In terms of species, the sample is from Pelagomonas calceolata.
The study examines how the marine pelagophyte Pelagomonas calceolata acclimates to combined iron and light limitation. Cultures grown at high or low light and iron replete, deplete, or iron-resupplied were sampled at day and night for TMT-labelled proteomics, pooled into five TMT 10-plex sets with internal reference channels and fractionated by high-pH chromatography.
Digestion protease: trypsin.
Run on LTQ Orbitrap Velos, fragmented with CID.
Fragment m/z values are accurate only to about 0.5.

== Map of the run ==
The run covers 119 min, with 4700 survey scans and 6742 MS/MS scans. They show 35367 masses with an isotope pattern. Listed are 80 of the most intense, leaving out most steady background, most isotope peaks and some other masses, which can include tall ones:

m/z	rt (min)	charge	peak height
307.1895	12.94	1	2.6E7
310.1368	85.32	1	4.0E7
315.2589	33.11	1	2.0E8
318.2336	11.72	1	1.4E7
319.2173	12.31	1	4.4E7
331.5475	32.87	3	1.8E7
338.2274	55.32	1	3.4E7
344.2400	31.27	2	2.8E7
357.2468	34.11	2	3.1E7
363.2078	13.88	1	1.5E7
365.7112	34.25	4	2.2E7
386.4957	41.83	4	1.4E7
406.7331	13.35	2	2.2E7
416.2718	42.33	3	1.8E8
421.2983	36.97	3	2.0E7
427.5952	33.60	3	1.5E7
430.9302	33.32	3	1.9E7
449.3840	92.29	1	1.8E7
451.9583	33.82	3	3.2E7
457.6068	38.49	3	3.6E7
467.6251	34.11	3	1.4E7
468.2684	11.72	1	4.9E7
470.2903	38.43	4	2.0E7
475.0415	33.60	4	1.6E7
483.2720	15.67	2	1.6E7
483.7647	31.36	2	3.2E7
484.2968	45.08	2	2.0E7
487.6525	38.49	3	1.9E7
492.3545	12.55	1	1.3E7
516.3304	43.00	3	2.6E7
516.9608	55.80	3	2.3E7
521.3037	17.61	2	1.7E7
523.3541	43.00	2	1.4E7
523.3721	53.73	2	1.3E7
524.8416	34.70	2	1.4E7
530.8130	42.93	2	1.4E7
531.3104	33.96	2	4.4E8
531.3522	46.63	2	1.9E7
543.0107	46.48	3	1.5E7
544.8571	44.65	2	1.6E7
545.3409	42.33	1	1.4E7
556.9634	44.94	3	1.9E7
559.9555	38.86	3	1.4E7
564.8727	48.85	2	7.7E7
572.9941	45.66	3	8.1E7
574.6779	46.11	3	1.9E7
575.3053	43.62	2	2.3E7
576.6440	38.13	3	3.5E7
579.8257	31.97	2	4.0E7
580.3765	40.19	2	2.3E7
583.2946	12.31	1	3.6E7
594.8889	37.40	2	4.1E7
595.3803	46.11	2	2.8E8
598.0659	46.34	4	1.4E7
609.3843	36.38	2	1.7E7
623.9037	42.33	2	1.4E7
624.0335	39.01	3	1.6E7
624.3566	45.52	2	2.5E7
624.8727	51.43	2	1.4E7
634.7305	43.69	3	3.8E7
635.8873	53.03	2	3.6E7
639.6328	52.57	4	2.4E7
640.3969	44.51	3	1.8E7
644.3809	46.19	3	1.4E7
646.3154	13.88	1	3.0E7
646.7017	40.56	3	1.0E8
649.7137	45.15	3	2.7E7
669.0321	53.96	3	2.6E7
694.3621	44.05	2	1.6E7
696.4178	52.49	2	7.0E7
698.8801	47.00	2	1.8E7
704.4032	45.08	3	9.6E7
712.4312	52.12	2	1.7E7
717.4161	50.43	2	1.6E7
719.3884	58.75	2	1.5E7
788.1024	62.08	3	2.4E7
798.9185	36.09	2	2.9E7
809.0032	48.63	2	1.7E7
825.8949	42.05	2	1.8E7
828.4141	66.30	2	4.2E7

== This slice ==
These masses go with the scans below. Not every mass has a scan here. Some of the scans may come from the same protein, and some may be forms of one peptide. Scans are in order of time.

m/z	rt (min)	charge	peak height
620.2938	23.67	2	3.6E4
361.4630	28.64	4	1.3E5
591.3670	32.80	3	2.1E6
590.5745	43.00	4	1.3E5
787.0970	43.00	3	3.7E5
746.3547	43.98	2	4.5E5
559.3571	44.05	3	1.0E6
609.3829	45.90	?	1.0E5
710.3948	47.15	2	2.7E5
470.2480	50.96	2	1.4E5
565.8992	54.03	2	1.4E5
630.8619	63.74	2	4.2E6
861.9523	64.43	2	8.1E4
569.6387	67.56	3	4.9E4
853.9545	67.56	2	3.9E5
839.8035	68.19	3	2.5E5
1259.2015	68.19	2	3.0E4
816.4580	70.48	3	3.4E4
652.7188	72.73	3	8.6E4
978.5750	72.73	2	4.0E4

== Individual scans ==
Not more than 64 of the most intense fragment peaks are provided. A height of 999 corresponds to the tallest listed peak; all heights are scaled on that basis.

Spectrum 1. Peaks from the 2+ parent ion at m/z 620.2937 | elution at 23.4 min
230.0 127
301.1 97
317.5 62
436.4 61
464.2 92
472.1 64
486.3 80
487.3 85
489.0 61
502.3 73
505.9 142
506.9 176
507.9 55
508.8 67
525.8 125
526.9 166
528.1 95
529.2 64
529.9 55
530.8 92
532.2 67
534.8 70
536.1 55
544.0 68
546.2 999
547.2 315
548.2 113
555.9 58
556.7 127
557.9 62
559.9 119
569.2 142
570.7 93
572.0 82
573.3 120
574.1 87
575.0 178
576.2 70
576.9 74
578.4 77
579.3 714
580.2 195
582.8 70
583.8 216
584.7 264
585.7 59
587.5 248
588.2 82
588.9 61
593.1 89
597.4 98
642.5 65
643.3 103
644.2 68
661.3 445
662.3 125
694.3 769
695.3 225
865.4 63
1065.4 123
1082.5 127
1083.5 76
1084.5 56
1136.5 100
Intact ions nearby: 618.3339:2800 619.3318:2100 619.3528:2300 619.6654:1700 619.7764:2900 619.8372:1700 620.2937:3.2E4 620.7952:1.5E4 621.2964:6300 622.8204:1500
Peak annotations:
301.1,b1
436.4,a2
464.2,b2
472.1,y4-NH3
546.2,y5
547.2,y5 isotope
579.3,b3
580.2,b3 isotope
643.3,y6-H2O
661.3,y6
662.3,y6 isotope
694.3,b4
695.3,b4 isotope
865.4,b6
1065.4,b8
Proposed sequence: [+229.1629]-AYDDGNAER
Confidence: 99%
Protein: KOW domain-containing protein (PCAL00307_LOCUS1065, A0A6U1L5V7)

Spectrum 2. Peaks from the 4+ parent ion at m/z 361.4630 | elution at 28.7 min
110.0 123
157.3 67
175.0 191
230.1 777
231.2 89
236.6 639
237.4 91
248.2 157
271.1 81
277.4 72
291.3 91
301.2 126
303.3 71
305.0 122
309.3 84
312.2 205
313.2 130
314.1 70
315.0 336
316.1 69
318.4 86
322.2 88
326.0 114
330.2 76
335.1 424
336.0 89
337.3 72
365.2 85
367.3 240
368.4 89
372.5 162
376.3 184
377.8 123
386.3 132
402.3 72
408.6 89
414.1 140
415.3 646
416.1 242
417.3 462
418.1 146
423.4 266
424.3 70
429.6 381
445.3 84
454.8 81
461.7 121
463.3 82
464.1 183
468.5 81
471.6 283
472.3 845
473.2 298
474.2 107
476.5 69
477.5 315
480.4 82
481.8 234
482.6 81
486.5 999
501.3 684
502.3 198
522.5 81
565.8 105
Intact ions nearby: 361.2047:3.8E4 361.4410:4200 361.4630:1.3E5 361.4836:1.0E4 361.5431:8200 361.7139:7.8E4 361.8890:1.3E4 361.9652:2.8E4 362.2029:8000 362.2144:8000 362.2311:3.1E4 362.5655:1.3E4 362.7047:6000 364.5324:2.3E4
Peak annotations:
110.0,imm. H
175.0,y1
236.6,y3²⁺
277.4,y4³⁺
301.2,b1
315.0,y5³⁺
335.1,y2
415.3,y4²⁺
472.3,y3
473.2,y3 isotope
477.5,b5-H2O²⁺
486.5,b5²⁺
501.3,b3
502.3,b3 isotope
Proposed sequence: [+229.1629]-AAEIK[+229.1629]HC[+57.0215]R
Confidence: 99%
Protein: Uncharacterized protein (PECAL_3P20540, A0A8J2SSN6)

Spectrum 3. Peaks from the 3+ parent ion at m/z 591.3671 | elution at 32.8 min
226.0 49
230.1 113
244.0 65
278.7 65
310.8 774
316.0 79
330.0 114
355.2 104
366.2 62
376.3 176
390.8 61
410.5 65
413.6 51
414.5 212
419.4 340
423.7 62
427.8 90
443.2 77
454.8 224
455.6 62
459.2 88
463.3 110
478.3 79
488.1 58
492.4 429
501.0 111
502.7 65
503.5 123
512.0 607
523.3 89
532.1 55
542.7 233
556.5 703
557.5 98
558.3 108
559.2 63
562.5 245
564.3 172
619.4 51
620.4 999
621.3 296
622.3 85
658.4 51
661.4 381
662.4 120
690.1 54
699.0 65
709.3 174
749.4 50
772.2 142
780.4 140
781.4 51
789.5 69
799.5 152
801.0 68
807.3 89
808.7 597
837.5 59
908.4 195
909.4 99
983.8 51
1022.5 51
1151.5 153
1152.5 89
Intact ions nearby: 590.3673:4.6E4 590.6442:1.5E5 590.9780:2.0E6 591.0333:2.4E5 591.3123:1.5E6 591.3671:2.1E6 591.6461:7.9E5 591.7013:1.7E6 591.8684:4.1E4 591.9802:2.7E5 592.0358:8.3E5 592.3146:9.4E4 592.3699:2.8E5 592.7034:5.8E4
Peak annotations:
330.0,b2²⁺
376.3,y1
427.8,b4²⁺
463.3,y2
492.4,b5²⁺
556.5,b6²⁺
558.3,y8²⁺
564.3,y3
658.4,b2
661.4,y4
662.4,y4 isotope
690.1,b9-H2O²⁺
699.0,b9²⁺
789.5,y5
837.5,b4-NH3
983.8,b5
Proposed sequence: [+229.1629]-AK[+229.1629]PVEQPTSK[+229.1629]
Confidence: 99%
Protein: Photosystem II 12 kDa extrinsic protein (PECAL_4P14060, A0A8J2SKL7)

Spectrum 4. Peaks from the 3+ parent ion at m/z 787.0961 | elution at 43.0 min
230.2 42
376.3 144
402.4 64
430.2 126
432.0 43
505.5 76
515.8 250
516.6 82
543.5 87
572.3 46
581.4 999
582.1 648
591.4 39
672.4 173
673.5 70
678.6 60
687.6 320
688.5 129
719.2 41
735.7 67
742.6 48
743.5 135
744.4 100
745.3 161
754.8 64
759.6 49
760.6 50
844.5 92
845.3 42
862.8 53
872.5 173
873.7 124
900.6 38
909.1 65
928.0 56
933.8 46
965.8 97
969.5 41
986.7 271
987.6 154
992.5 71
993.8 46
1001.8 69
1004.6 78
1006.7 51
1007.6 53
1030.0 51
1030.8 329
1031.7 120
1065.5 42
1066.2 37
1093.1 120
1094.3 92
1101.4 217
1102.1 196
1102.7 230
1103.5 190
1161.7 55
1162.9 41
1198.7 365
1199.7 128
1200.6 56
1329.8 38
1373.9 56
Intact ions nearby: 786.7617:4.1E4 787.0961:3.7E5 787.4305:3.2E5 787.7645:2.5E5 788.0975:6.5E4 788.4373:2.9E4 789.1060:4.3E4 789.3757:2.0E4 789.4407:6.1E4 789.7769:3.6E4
Peak annotations:
376.3,y1
402.4,a2
430.2,b2
432.0,y3²⁺
505.5,y2
543.5,b3
581.4,y6²⁺
672.4,b4
673.5,b4 isotope
678.6,y8-H2O²⁺
687.6,y8²⁺
743.5,b5
872.5,b6
873.7,b6 isotope
909.1,y12²⁺
928.0,b13²⁺
933.8,y4
965.8,y13²⁺
969.5,b7-NH3
986.7,b7
987.6,b7 isotope
992.5,b14²⁺
1030.0,y14²⁺
1030.8,y5
1031.7,y5 isotope
1065.5,b8-H2O
1161.7,y6
1198.7,b9
1199.7,b9 isotope
1329.8,b10
1373.9,y8
Proposed sequence: [+229.1629]-AEIEAENPDMPAK[+229.1629]EK[+229.1629]
Confidence: 99%
Protein: HMG box domain-containing protein (PECAL_6P18990, A0A8J2T364)

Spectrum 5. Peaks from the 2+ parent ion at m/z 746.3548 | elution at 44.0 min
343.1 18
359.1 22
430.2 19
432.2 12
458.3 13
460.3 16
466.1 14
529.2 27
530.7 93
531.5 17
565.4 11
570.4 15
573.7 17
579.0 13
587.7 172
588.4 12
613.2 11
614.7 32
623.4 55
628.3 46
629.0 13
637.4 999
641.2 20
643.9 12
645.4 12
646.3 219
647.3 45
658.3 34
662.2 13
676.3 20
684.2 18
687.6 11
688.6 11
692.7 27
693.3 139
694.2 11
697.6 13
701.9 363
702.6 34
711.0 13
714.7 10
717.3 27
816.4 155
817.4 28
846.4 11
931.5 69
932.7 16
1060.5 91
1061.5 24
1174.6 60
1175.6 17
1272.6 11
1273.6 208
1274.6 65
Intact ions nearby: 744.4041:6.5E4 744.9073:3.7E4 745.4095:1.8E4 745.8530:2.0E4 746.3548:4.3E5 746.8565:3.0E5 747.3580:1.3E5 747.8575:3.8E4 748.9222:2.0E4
Peak annotations:
628.3,b4-H2O
646.3,b4
647.3,b4 isotope
658.3,y6-H2O
676.3,y6
717.3,a5
816.4,b6
817.4,b6 isotope
931.5,b7
932.7,b7 isotope
1060.5,b8
1061.5,b8 isotope
1174.6,b9
1175.6,b9 isotope
1273.6,b10
1274.6,b10 isotope
Proposed sequence: [+229.1629]-TEADVADENVEA
Confidence: 98%
Protein: HMG box domain-containing protein (PECAL_6P18990, A0A8J2T364)

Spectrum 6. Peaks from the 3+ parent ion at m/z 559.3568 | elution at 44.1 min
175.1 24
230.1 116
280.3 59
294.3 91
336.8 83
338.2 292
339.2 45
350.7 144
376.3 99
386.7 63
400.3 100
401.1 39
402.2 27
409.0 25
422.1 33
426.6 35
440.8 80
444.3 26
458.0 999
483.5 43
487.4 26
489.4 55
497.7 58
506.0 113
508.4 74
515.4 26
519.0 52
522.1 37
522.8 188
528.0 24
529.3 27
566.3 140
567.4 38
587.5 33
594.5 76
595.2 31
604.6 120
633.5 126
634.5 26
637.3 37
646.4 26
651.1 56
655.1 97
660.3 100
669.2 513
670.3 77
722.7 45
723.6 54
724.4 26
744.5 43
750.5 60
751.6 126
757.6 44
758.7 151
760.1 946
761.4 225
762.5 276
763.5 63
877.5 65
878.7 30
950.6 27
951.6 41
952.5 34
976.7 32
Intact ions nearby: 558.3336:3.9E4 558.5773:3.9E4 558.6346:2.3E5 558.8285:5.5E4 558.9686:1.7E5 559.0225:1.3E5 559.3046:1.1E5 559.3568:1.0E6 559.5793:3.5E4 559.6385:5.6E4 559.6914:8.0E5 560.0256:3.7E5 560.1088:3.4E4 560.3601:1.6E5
Peak annotations:
294.3,b1²⁺
350.7,b2²⁺
376.3,y1
400.3,b3²⁺
458.0,b4²⁺
489.4,y2
522.8,b5²⁺
566.3,b6²⁺
587.5,b1
594.5,b7²⁺
633.5,y4
634.5,y4 isotope
651.1,b8²⁺
762.5,y5
763.5,y5 isotope
877.5,y6
878.7,y6 isotope
976.7,y7
Proposed sequence: [+229.1629]-K[+229.1629]IVDESGLK[+229.1629]
Confidence: 99%
Protein: KOW domain-containing protein (PCAL00307_LOCUS1065, A0A6U1L5V7)

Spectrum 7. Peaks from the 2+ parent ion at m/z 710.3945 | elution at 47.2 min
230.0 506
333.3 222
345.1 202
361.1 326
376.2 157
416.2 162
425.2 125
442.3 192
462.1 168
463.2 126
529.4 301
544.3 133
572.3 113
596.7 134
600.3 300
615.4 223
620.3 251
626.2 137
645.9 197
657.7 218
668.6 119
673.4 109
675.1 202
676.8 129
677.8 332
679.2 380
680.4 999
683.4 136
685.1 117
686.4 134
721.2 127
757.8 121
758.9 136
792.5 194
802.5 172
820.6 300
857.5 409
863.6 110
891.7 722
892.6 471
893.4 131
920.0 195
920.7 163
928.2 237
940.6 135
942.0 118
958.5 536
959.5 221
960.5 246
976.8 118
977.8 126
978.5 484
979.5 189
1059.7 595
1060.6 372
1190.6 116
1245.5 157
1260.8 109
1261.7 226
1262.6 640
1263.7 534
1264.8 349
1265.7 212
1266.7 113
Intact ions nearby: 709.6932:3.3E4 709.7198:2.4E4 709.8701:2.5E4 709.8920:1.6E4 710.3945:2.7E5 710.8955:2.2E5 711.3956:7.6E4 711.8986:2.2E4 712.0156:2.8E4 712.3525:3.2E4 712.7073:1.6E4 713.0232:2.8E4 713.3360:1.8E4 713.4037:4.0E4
Peak annotations:
333.3,a1
345.1,y3
361.1,b1
425.2,y4-NH3
442.3,y4
462.1,b2
529.4,y5
600.3,y6
620.3,b4
802.5,b6-H2O
820.6,b6
857.5,y9
891.7,b7
892.6,b7 isotope
940.6,y10-H2O
958.5,y10
959.5,y10 isotope
960.5,b8-H2O
978.5,b8
979.5,b8 isotope
1059.7,y11
1060.6,y11 isotope
1245.5,b11
Proposed sequence: [+229.1629]-MTTGSIASPIGR
Confidence: 99%
Protein: Formamidopyrimidine-DNA glycosylase catalytic domain-containing protein (PECAL_5P28510, A0A8J2X6N2)

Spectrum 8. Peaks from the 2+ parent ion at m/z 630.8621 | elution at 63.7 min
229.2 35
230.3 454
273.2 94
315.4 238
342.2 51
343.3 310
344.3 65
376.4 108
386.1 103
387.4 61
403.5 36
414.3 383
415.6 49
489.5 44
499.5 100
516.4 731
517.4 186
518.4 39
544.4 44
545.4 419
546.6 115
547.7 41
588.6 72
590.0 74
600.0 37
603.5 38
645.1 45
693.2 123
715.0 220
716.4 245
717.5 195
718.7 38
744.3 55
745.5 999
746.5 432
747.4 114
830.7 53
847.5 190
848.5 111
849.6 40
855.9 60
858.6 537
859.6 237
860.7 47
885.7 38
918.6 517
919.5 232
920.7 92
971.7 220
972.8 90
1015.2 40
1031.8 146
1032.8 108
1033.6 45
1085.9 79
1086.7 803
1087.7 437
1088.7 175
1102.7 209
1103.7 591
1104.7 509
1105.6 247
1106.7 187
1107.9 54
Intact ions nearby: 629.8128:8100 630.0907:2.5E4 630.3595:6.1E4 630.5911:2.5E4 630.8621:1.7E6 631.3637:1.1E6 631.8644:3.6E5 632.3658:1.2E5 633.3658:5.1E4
Peak annotations:
273.2,y2-NH3
315.4,a1
343.3,b1
403.5,y3
414.3,b2
516.4,y4
545.4,b3
546.6,b3 isotope
716.4,y6
745.5,b5
746.5,b5 isotope
847.5,y7
848.5,y7 isotope
858.6,b6
859.6,b6 isotope
918.6,y8
919.5,y8 isotope
971.7,b7
972.8,b7 isotope
1086.7,b8
1087.7,b8 isotope
Proposed sequence: [+229.1629]-LAMAELLDR
Confidence: 99%
Protein: Uncharacterized protein (PECAL_3P26160, A0A8J2WXN3)

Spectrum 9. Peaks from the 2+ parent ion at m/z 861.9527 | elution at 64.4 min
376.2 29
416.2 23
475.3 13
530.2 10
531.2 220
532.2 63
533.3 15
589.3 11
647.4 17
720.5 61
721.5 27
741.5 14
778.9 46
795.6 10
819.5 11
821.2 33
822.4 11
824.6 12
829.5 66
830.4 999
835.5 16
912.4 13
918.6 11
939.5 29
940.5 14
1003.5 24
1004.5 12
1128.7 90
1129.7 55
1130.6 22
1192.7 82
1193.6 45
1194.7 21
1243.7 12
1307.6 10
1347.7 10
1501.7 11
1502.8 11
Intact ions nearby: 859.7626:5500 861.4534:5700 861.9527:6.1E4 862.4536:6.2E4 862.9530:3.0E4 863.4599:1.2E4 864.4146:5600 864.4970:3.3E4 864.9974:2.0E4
Peak annotations:
376.2,y1
416.2,b1
475.3,y2
531.2,b2
532.2,b2 isotope
589.3,y3
720.5,y4
721.5,y4 isotope
1003.5,b6
1004.5,b6 isotope
1192.7,y8
1193.6,y8 isotope
Proposed sequence: [+229.1629]-WDPLM[+15.9949]DMNVK[+229.1629]
Confidence: 99%
Protein: Uncharacterized protein (PECAL_3P26160, A0A8J2WXN3)

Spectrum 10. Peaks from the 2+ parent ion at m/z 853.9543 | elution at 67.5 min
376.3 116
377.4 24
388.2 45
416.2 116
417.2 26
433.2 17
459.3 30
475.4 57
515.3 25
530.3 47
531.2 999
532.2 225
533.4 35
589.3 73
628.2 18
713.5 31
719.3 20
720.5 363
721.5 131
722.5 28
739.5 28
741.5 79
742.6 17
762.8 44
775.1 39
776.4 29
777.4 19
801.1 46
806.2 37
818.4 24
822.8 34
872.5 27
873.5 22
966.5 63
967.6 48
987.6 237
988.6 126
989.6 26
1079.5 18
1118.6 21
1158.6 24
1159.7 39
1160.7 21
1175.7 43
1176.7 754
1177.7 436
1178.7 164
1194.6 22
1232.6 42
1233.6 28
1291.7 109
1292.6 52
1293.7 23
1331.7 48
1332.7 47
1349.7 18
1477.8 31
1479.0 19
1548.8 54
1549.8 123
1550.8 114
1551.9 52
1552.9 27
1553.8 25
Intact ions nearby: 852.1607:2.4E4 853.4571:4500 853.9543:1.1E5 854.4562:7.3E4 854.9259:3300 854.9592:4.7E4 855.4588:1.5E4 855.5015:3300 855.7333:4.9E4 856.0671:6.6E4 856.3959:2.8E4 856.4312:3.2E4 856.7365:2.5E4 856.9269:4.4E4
Against scan 9, this peptide measures about 16.00 Da lighter. Recurring here: scan 9's b1, b2, y1, y2 and y4. Moved by the same mass: scan 9's b6 to 987.6, y8 to 1176.7.
Peak annotations:
376.3,y1
377.4,y1 isotope
388.2,a1
416.2,b1
417.2,b1 isotope
475.4,y2
531.2,b2
532.2,b2 isotope
713.5,a4
720.5,y4
721.5,y4 isotope
741.5,b4
742.6,b4 isotope
818.4,y5-NH3
872.5,b5
966.5,y6
967.6,y6 isotope
987.6,b6
988.6,b6 isotope
1118.6,b7
1158.6,y8-H2O
1159.7,y8-NH3
1160.7,y8-NH3 isotope
1176.7,y8
1177.7,y8 isotope
1232.6,b8
1233.6,b8 isotope
1291.7,y9
1292.6,y9 isotope
1331.7,b9
1332.7,b9 isotope
Proposed sequence: [+229.1629]-WDPLMDMNVK[+229.1629]
Confidence: 99%
Protein: Uncharacterized protein (PECAL_3P26160, A0A8J2WXN3)

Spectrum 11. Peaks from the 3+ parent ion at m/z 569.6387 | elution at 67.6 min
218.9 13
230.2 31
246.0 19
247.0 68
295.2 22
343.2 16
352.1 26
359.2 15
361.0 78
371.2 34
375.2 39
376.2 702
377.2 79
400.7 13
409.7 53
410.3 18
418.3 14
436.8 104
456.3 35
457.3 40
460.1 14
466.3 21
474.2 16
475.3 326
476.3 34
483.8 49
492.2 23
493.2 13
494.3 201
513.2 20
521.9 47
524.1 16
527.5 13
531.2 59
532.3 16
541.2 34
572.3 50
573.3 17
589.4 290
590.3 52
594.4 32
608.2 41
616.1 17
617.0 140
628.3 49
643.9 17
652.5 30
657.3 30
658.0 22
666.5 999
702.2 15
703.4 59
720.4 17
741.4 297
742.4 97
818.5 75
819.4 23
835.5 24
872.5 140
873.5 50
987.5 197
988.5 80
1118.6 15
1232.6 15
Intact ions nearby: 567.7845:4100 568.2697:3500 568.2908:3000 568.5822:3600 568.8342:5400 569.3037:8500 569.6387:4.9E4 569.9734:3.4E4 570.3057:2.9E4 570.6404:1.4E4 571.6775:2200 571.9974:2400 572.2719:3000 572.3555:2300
The same neutral mass as scan 10, at another charge and at about the same time. The peaks in common include that scan's b4, b5, b6, b7, b8, y1, y2 and y4.
Peak annotations:
295.2,y3²⁺
376.2,y1
377.2,y1 isotope
436.8,b5²⁺
457.3,y2-H2O
475.3,y2
476.3,y2 isotope
483.8,y6²⁺
494.3,b6²⁺
513.2,b2-H2O
531.2,b2
532.3,b2 isotope
572.3,y3-NH3
573.3,y3-NH3 isotope
589.4,y3
590.3,y3 isotope
617.0,b8²⁺
628.3,b3
657.3,b9-H2O²⁺
666.5,b9²⁺
703.4,y4-NH3
720.4,y4
741.4,b4
742.4,b4 isotope
818.5,y5-NH3
819.4,y5-NH3 isotope
835.5,y5
872.5,b5
873.5,b5 isotope
987.5,b6
988.5,b6 isotope
1118.6,b7
1232.6,b8
Proposed sequence: [+229.1629]-WDPLMDMNVK[+229.1629]
Confidence: 99%
Protein: Uncharacterized protein (PECAL_3P26160, A0A8J2WXN3)

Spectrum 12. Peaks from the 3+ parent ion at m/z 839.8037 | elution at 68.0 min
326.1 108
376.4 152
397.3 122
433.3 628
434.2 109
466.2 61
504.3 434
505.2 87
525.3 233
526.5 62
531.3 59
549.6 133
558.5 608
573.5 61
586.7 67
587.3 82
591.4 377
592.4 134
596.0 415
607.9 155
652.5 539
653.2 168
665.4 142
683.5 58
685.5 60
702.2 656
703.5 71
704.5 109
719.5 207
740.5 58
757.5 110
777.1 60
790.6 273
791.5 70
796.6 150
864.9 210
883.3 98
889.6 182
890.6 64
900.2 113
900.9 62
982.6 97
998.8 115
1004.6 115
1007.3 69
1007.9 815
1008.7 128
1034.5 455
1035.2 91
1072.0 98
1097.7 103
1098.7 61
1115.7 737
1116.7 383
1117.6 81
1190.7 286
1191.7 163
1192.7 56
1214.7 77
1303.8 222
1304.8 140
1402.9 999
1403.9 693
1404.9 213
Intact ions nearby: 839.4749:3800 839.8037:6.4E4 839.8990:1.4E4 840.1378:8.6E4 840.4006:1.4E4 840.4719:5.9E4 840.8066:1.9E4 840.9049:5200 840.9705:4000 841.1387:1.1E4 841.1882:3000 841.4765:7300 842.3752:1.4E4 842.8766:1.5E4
Peak annotations:
376.4,y1
433.3,y2
434.2,y2 isotope
504.3,y3
505.2,y3 isotope
531.3,b8²⁺
558.5,y9²⁺
591.4,y4 or b3
596.0,b9²⁺
607.9,y10²⁺
652.5,b10²⁺
702.2,b11²⁺
704.5,b4
719.5,y5
757.5,y13²⁺
790.6,y6
791.5,y6 isotope
864.9,b14²⁺
889.6,y7 or b6
900.2,b15²⁺
998.8,b17-H2O²⁺
1004.6,b7
1007.9,b17²⁺
1034.5,b18-H2O²⁺
1072.0,b19²⁺
1097.7,y9-H2O
1115.7,y9
1116.7,y9 isotope
1190.7,b9
1191.7,b9 isotope
1214.7,y10
1303.8,b10
1304.8,b10 isotope
1402.9,b11
1403.9,b11 isotope
Proposed sequence: [+229.1629]-LFTLNADGEIVPEVAQSAGK[+229.1629]
Confidence: 99%
Protein: Solute-binding protein family 5 domain-containing protein (PCAL00307_LOCUS10390, A0A7S3ZVE3)

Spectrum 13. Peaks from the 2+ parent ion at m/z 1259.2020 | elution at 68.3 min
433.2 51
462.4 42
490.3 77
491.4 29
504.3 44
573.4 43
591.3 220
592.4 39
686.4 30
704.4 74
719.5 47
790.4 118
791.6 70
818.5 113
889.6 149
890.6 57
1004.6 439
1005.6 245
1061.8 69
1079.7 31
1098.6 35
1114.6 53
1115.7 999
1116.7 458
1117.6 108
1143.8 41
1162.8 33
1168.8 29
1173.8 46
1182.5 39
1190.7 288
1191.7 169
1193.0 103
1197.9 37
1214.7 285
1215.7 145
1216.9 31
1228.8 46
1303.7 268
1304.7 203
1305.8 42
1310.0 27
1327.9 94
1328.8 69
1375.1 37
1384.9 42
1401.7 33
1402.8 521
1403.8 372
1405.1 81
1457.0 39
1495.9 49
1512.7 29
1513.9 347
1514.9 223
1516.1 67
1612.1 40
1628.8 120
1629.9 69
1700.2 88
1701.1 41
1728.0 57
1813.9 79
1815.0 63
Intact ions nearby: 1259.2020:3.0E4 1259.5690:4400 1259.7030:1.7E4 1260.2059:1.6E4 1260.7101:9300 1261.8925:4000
Same neutral mass as scan 12, in a different charge state and at about the same time. Recurring here: that scan's b9, b10, b11, y3, y5, y6, y9 and y10.
Peak annotations:
462.4,a2
490.3,b2
491.4,b2 isotope
504.3,y3
591.3,y4 or b3
686.4,b4-H2O
704.4,b4
719.5,y5
790.4,y6
791.6,y6 isotope
818.5,b5
889.6,y7 or b6
1004.6,b7
1005.6,b7 isotope
1098.6,y9-NH3
1115.7,y9
1116.7,y9 isotope
1162.8,a9
1190.7,b9
1191.7,b9 isotope
1214.7,y10
1215.7,y10 isotope
1303.7,b10
1304.7,b10 isotope
1327.9,y11
1328.8,y11 isotope
1402.8,b11
1403.8,b11 isotope
1457.0,y12
1495.9,y13-H2O
1513.9,y13
1514.9,y13 isotope
1628.8,y14 or b13
1728.0,b14
1813.9,y16
1815.0,y16 isotope
Proposed sequence: [+229.1629]-LFTLNADGEIVPEVAQSAGK[+229.1629]
Confidence: 99%
Protein: Solute-binding protein family 5 domain-containing protein (PCAL00307_LOCUS10390, A0A7S3ZVE3)

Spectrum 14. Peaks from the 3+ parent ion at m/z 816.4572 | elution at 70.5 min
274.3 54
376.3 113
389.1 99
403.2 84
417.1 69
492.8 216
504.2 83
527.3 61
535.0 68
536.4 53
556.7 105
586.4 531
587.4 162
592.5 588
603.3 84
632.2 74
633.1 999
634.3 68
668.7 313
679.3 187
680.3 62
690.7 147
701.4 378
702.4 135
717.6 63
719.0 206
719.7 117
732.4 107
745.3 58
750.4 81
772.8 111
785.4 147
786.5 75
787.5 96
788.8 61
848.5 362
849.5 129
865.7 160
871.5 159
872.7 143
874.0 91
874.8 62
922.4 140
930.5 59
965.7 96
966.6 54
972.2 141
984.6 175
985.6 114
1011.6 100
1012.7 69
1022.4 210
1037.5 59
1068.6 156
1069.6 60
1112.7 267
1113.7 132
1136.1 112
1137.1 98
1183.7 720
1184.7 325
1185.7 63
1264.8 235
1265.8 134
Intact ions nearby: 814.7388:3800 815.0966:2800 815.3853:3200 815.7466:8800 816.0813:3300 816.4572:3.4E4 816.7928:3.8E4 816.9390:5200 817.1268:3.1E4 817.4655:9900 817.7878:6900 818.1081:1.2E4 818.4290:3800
Peak annotations:
376.3,y1
527.3,b3
535.0,y7²⁺
556.7,b9²⁺
586.4,y3
587.4,y3 isotope
592.5,b10²⁺
633.1,y9²⁺
668.7,y10²⁺
690.7,b12²⁺
701.4,y4
702.4,y4 isotope
719.0,b13²⁺
732.4,y11²⁺
848.5,y5
849.5,y5 isotope
871.5,b7
874.0,b15²⁺
984.6,b8
985.6,b8 isotope
1011.6,y6
1012.7,y6 isotope
1068.6,y7
1069.6,y7 isotope
1112.7,b9
1113.7,b9 isotope
1183.7,b10
1184.7,b10 isotope
1264.8,y9
1265.8,y9 isotope
Proposed sequence: [+229.1629]-AIIGDDGIQAPVGYFDPLK[+229.1629]
Confidence: 99%
Protein: Uncharacterized protein (PECAL_3P20540, A0A8J2SSN6)

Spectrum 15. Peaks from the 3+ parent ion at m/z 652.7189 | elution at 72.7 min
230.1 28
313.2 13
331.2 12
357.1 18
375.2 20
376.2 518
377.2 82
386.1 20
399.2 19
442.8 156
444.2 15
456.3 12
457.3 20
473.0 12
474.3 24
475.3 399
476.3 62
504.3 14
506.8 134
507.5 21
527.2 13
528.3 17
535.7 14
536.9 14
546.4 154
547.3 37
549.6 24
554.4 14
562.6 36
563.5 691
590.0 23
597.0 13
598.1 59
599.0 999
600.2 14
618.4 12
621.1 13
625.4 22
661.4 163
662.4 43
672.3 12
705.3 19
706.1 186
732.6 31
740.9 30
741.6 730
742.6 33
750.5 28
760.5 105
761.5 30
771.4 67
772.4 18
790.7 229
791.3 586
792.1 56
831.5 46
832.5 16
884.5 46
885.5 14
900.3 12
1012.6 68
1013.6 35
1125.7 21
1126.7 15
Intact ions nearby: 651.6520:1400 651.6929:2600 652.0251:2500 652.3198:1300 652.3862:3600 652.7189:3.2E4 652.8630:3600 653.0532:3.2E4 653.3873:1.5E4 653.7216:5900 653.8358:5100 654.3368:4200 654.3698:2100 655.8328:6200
Peak annotations:
376.2,y1
377.2,y1 isotope
442.8,b6²⁺
457.3,y2-H2O
475.3,y2
476.3,y2 isotope
506.8,b7²⁺
546.4,y3
547.3,y3 isotope
563.5,b8²⁺
599.0,b9²⁺
661.4,y4
662.4,y4 isotope
706.1,b11²⁺
741.6,b12²⁺
760.5,y5
761.5,y5 isotope
771.4,b5
772.4,b5 isotope
791.3,b13²⁺
831.5,y6
832.5,y6 isotope
884.5,b6
885.5,b6 isotope
1012.6,b7
1013.6,b7 isotope
1125.7,b8
1126.7,b8 isotope
Proposed sequence: [+229.1629]-TPDEVLQIAVDAVK[+229.1629]
Confidence: 99%
Protein: 2-isopropylmalate synthase (PECAL_6P04020, A0A8J2SZ46)

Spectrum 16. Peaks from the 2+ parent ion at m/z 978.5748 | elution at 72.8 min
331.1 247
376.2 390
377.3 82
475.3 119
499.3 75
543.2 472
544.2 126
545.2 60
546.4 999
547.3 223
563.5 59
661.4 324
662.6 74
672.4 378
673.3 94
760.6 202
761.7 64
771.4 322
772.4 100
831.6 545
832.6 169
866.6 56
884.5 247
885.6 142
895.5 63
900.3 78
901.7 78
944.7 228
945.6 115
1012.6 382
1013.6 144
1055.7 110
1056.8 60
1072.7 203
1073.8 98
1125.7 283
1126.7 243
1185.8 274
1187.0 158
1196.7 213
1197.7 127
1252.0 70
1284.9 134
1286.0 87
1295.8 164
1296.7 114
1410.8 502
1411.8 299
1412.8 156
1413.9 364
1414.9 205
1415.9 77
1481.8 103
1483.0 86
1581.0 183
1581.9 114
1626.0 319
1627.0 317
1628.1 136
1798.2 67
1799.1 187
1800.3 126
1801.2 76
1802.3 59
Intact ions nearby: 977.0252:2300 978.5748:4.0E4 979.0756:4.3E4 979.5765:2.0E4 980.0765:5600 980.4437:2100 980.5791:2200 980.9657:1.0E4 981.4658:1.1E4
The same neutral mass as scan 15, in a different charge state and at about the same time. Shared peaks include that scan's b7, b8, y1, y2, y3, y4, y5 and y6.
Peak annotations:
376.2,y1
377.3,y1 isotope
475.3,y2
543.2,b3
544.2,b3 isotope
546.4,y3
547.3,y3 isotope
661.4,y4
662.6,y4 isotope
672.4,b4
673.3,b4 isotope
760.6,y5
761.7,y5 isotope
771.4,b5
772.4,b5 isotope
831.6,y6
832.6,y6 isotope
866.6,b6-H2O
884.5,b6
885.6,b6 isotope
944.7,y7
945.6,y7 isotope
1012.6,b7
1013.6,b7 isotope
1055.7,y8-NH3
1056.8,y8-NH3 isotope
1072.7,y8
1073.8,y8 isotope
1125.7,b8
1126.7,b8 isotope
1185.8,y9
1187.0,y9 isotope
1196.7,b9
1197.7,b9 isotope
1284.9,y10
1286.0,y10 isotope
1295.8,b10
1296.7,b10 isotope
1410.8,b11
1411.8,b11 isotope
1413.9,y11
1414.9,y11 isotope
1481.8,b12
1483.0,b12 isotope
1581.0,b13
1581.9,b13 isotope
1626.0,y13
1627.0,y13 isotope
Proposed sequence: [+229.1629]-TPDEVLQIAVDAVK[+229.1629]
Confidence: 99%
Protein: 2-isopropylmalate synthase (PECAL_6P04020, A0A8J2SZ46)

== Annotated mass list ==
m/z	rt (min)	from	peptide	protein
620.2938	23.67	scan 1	[+229.1629]-AYDDGNAER	KOW domain-containing protein (A0A6U1L5V7)
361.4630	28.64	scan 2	[+229.1629]-AAEIK[+229.1629]HC[+57.0215]R	Uncharacterized protein (A0A8J2SSN6)
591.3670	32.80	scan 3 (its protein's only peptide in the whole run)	[+229.1629]-AK[+229.1629]PVEQPTSK[+229.1629]	Photosystem II 12 kDa extrinsic protein (A0A8J2SKL7) (rests on one peptide)
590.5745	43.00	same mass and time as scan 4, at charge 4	[+229.1629]-AEIEAENPDMPAK[+229.1629]EK[+229.1629]	HMG box domain-containing protein (A0A8J2T364)
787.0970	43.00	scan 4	[+229.1629]-AEIEAENPDMPAK[+229.1629]EK[+229.1629]	HMG box domain-containing protein (A0A8J2T364)
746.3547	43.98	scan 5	[+229.1629]-TEADVADENVEA	HMG box domain-containing protein (A0A8J2T364)
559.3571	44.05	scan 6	[+229.1629]-K[+229.1629]IVDESGLK[+229.1629]	KOW domain-containing protein (A0A6U1L5V7)
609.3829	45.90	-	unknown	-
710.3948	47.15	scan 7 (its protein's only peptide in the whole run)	[+229.1629]-MTTGSIASPIGR	Formamidopyrimidine-DNA glycosylase catalytic domain-containing protein (A0A8J2X6N2) (rests on one peptide)
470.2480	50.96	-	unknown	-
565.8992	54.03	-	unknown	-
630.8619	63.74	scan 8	[+229.1629]-LAMAELLDR	Uncharacterized protein (A0A8J2WXN3)
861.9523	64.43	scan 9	[+229.1629]-WDPLM[+15.9949]DMNVK[+229.1629]	Uncharacterized protein (A0A8J2WXN3)
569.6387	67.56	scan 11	[+229.1629]-WDPLMDMNVK[+229.1629]	Uncharacterized protein (A0A8J2WXN3)
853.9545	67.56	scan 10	[+229.1629]-WDPLMDMNVK[+229.1629]	Uncharacterized protein (A0A8J2WXN3)
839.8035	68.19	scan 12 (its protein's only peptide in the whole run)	[+229.1629]-LFTLNADGEIVPEVAQSAGK[+229.1629]	Solute-binding protein family 5 domain-containing protein (A0A7S3ZVE3) (rests on one peptide)
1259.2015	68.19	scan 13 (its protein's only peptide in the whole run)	[+229.1629]-LFTLNADGEIVPEVAQSAGK[+229.1629]	Solute-binding protein family 5 domain-containing protein (A0A7S3ZVE3) (rests on one peptide)
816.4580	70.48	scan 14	[+229.1629]-AIIGDDGIQAPVGYFDPLK[+229.1629]	Uncharacterized protein (A0A8J2SSN6)
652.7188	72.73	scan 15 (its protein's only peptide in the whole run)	[+229.1629]-TPDEVLQIAVDAVK[+229.1629]	2-isopropylmalate synthase (A0A8J2SZ46) (rests on one peptide)
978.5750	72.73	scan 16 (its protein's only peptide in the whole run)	[+229.1629]-TPDEVLQIAVDAVK[+229.1629]	2-isopropylmalate synthase (A0A8J2SZ46) (rests on one peptide)

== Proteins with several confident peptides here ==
- Scans 1 and 6: 2 peptides of KOW domain-containing protein (PCAL00307_LOCUS1065, A0A6U1L5V7). These scans cover residues 27-35 and 92-100 of its 142 residues.
- Scans 2 and 14: 2 peptides of Uncharacterized protein (PECAL_3P20540, A0A8J2SSN6). These scans cover residues 127-145 and 160-167 of its 317 residues.
- Scans 4 and 5: 2 peptides of HMG box domain-containing protein (PECAL_6P18990, A0A8J2T364). These scans cover residues 128-142 and 459-470 of its 470 residues.
- Scans 8, 9, 10 and 11: 2 peptides of Uncharacterized protein (PECAL_3P26160, A0A8J2WXN3). These scans cover residues 221-230 and 431-439 of its 504 residues.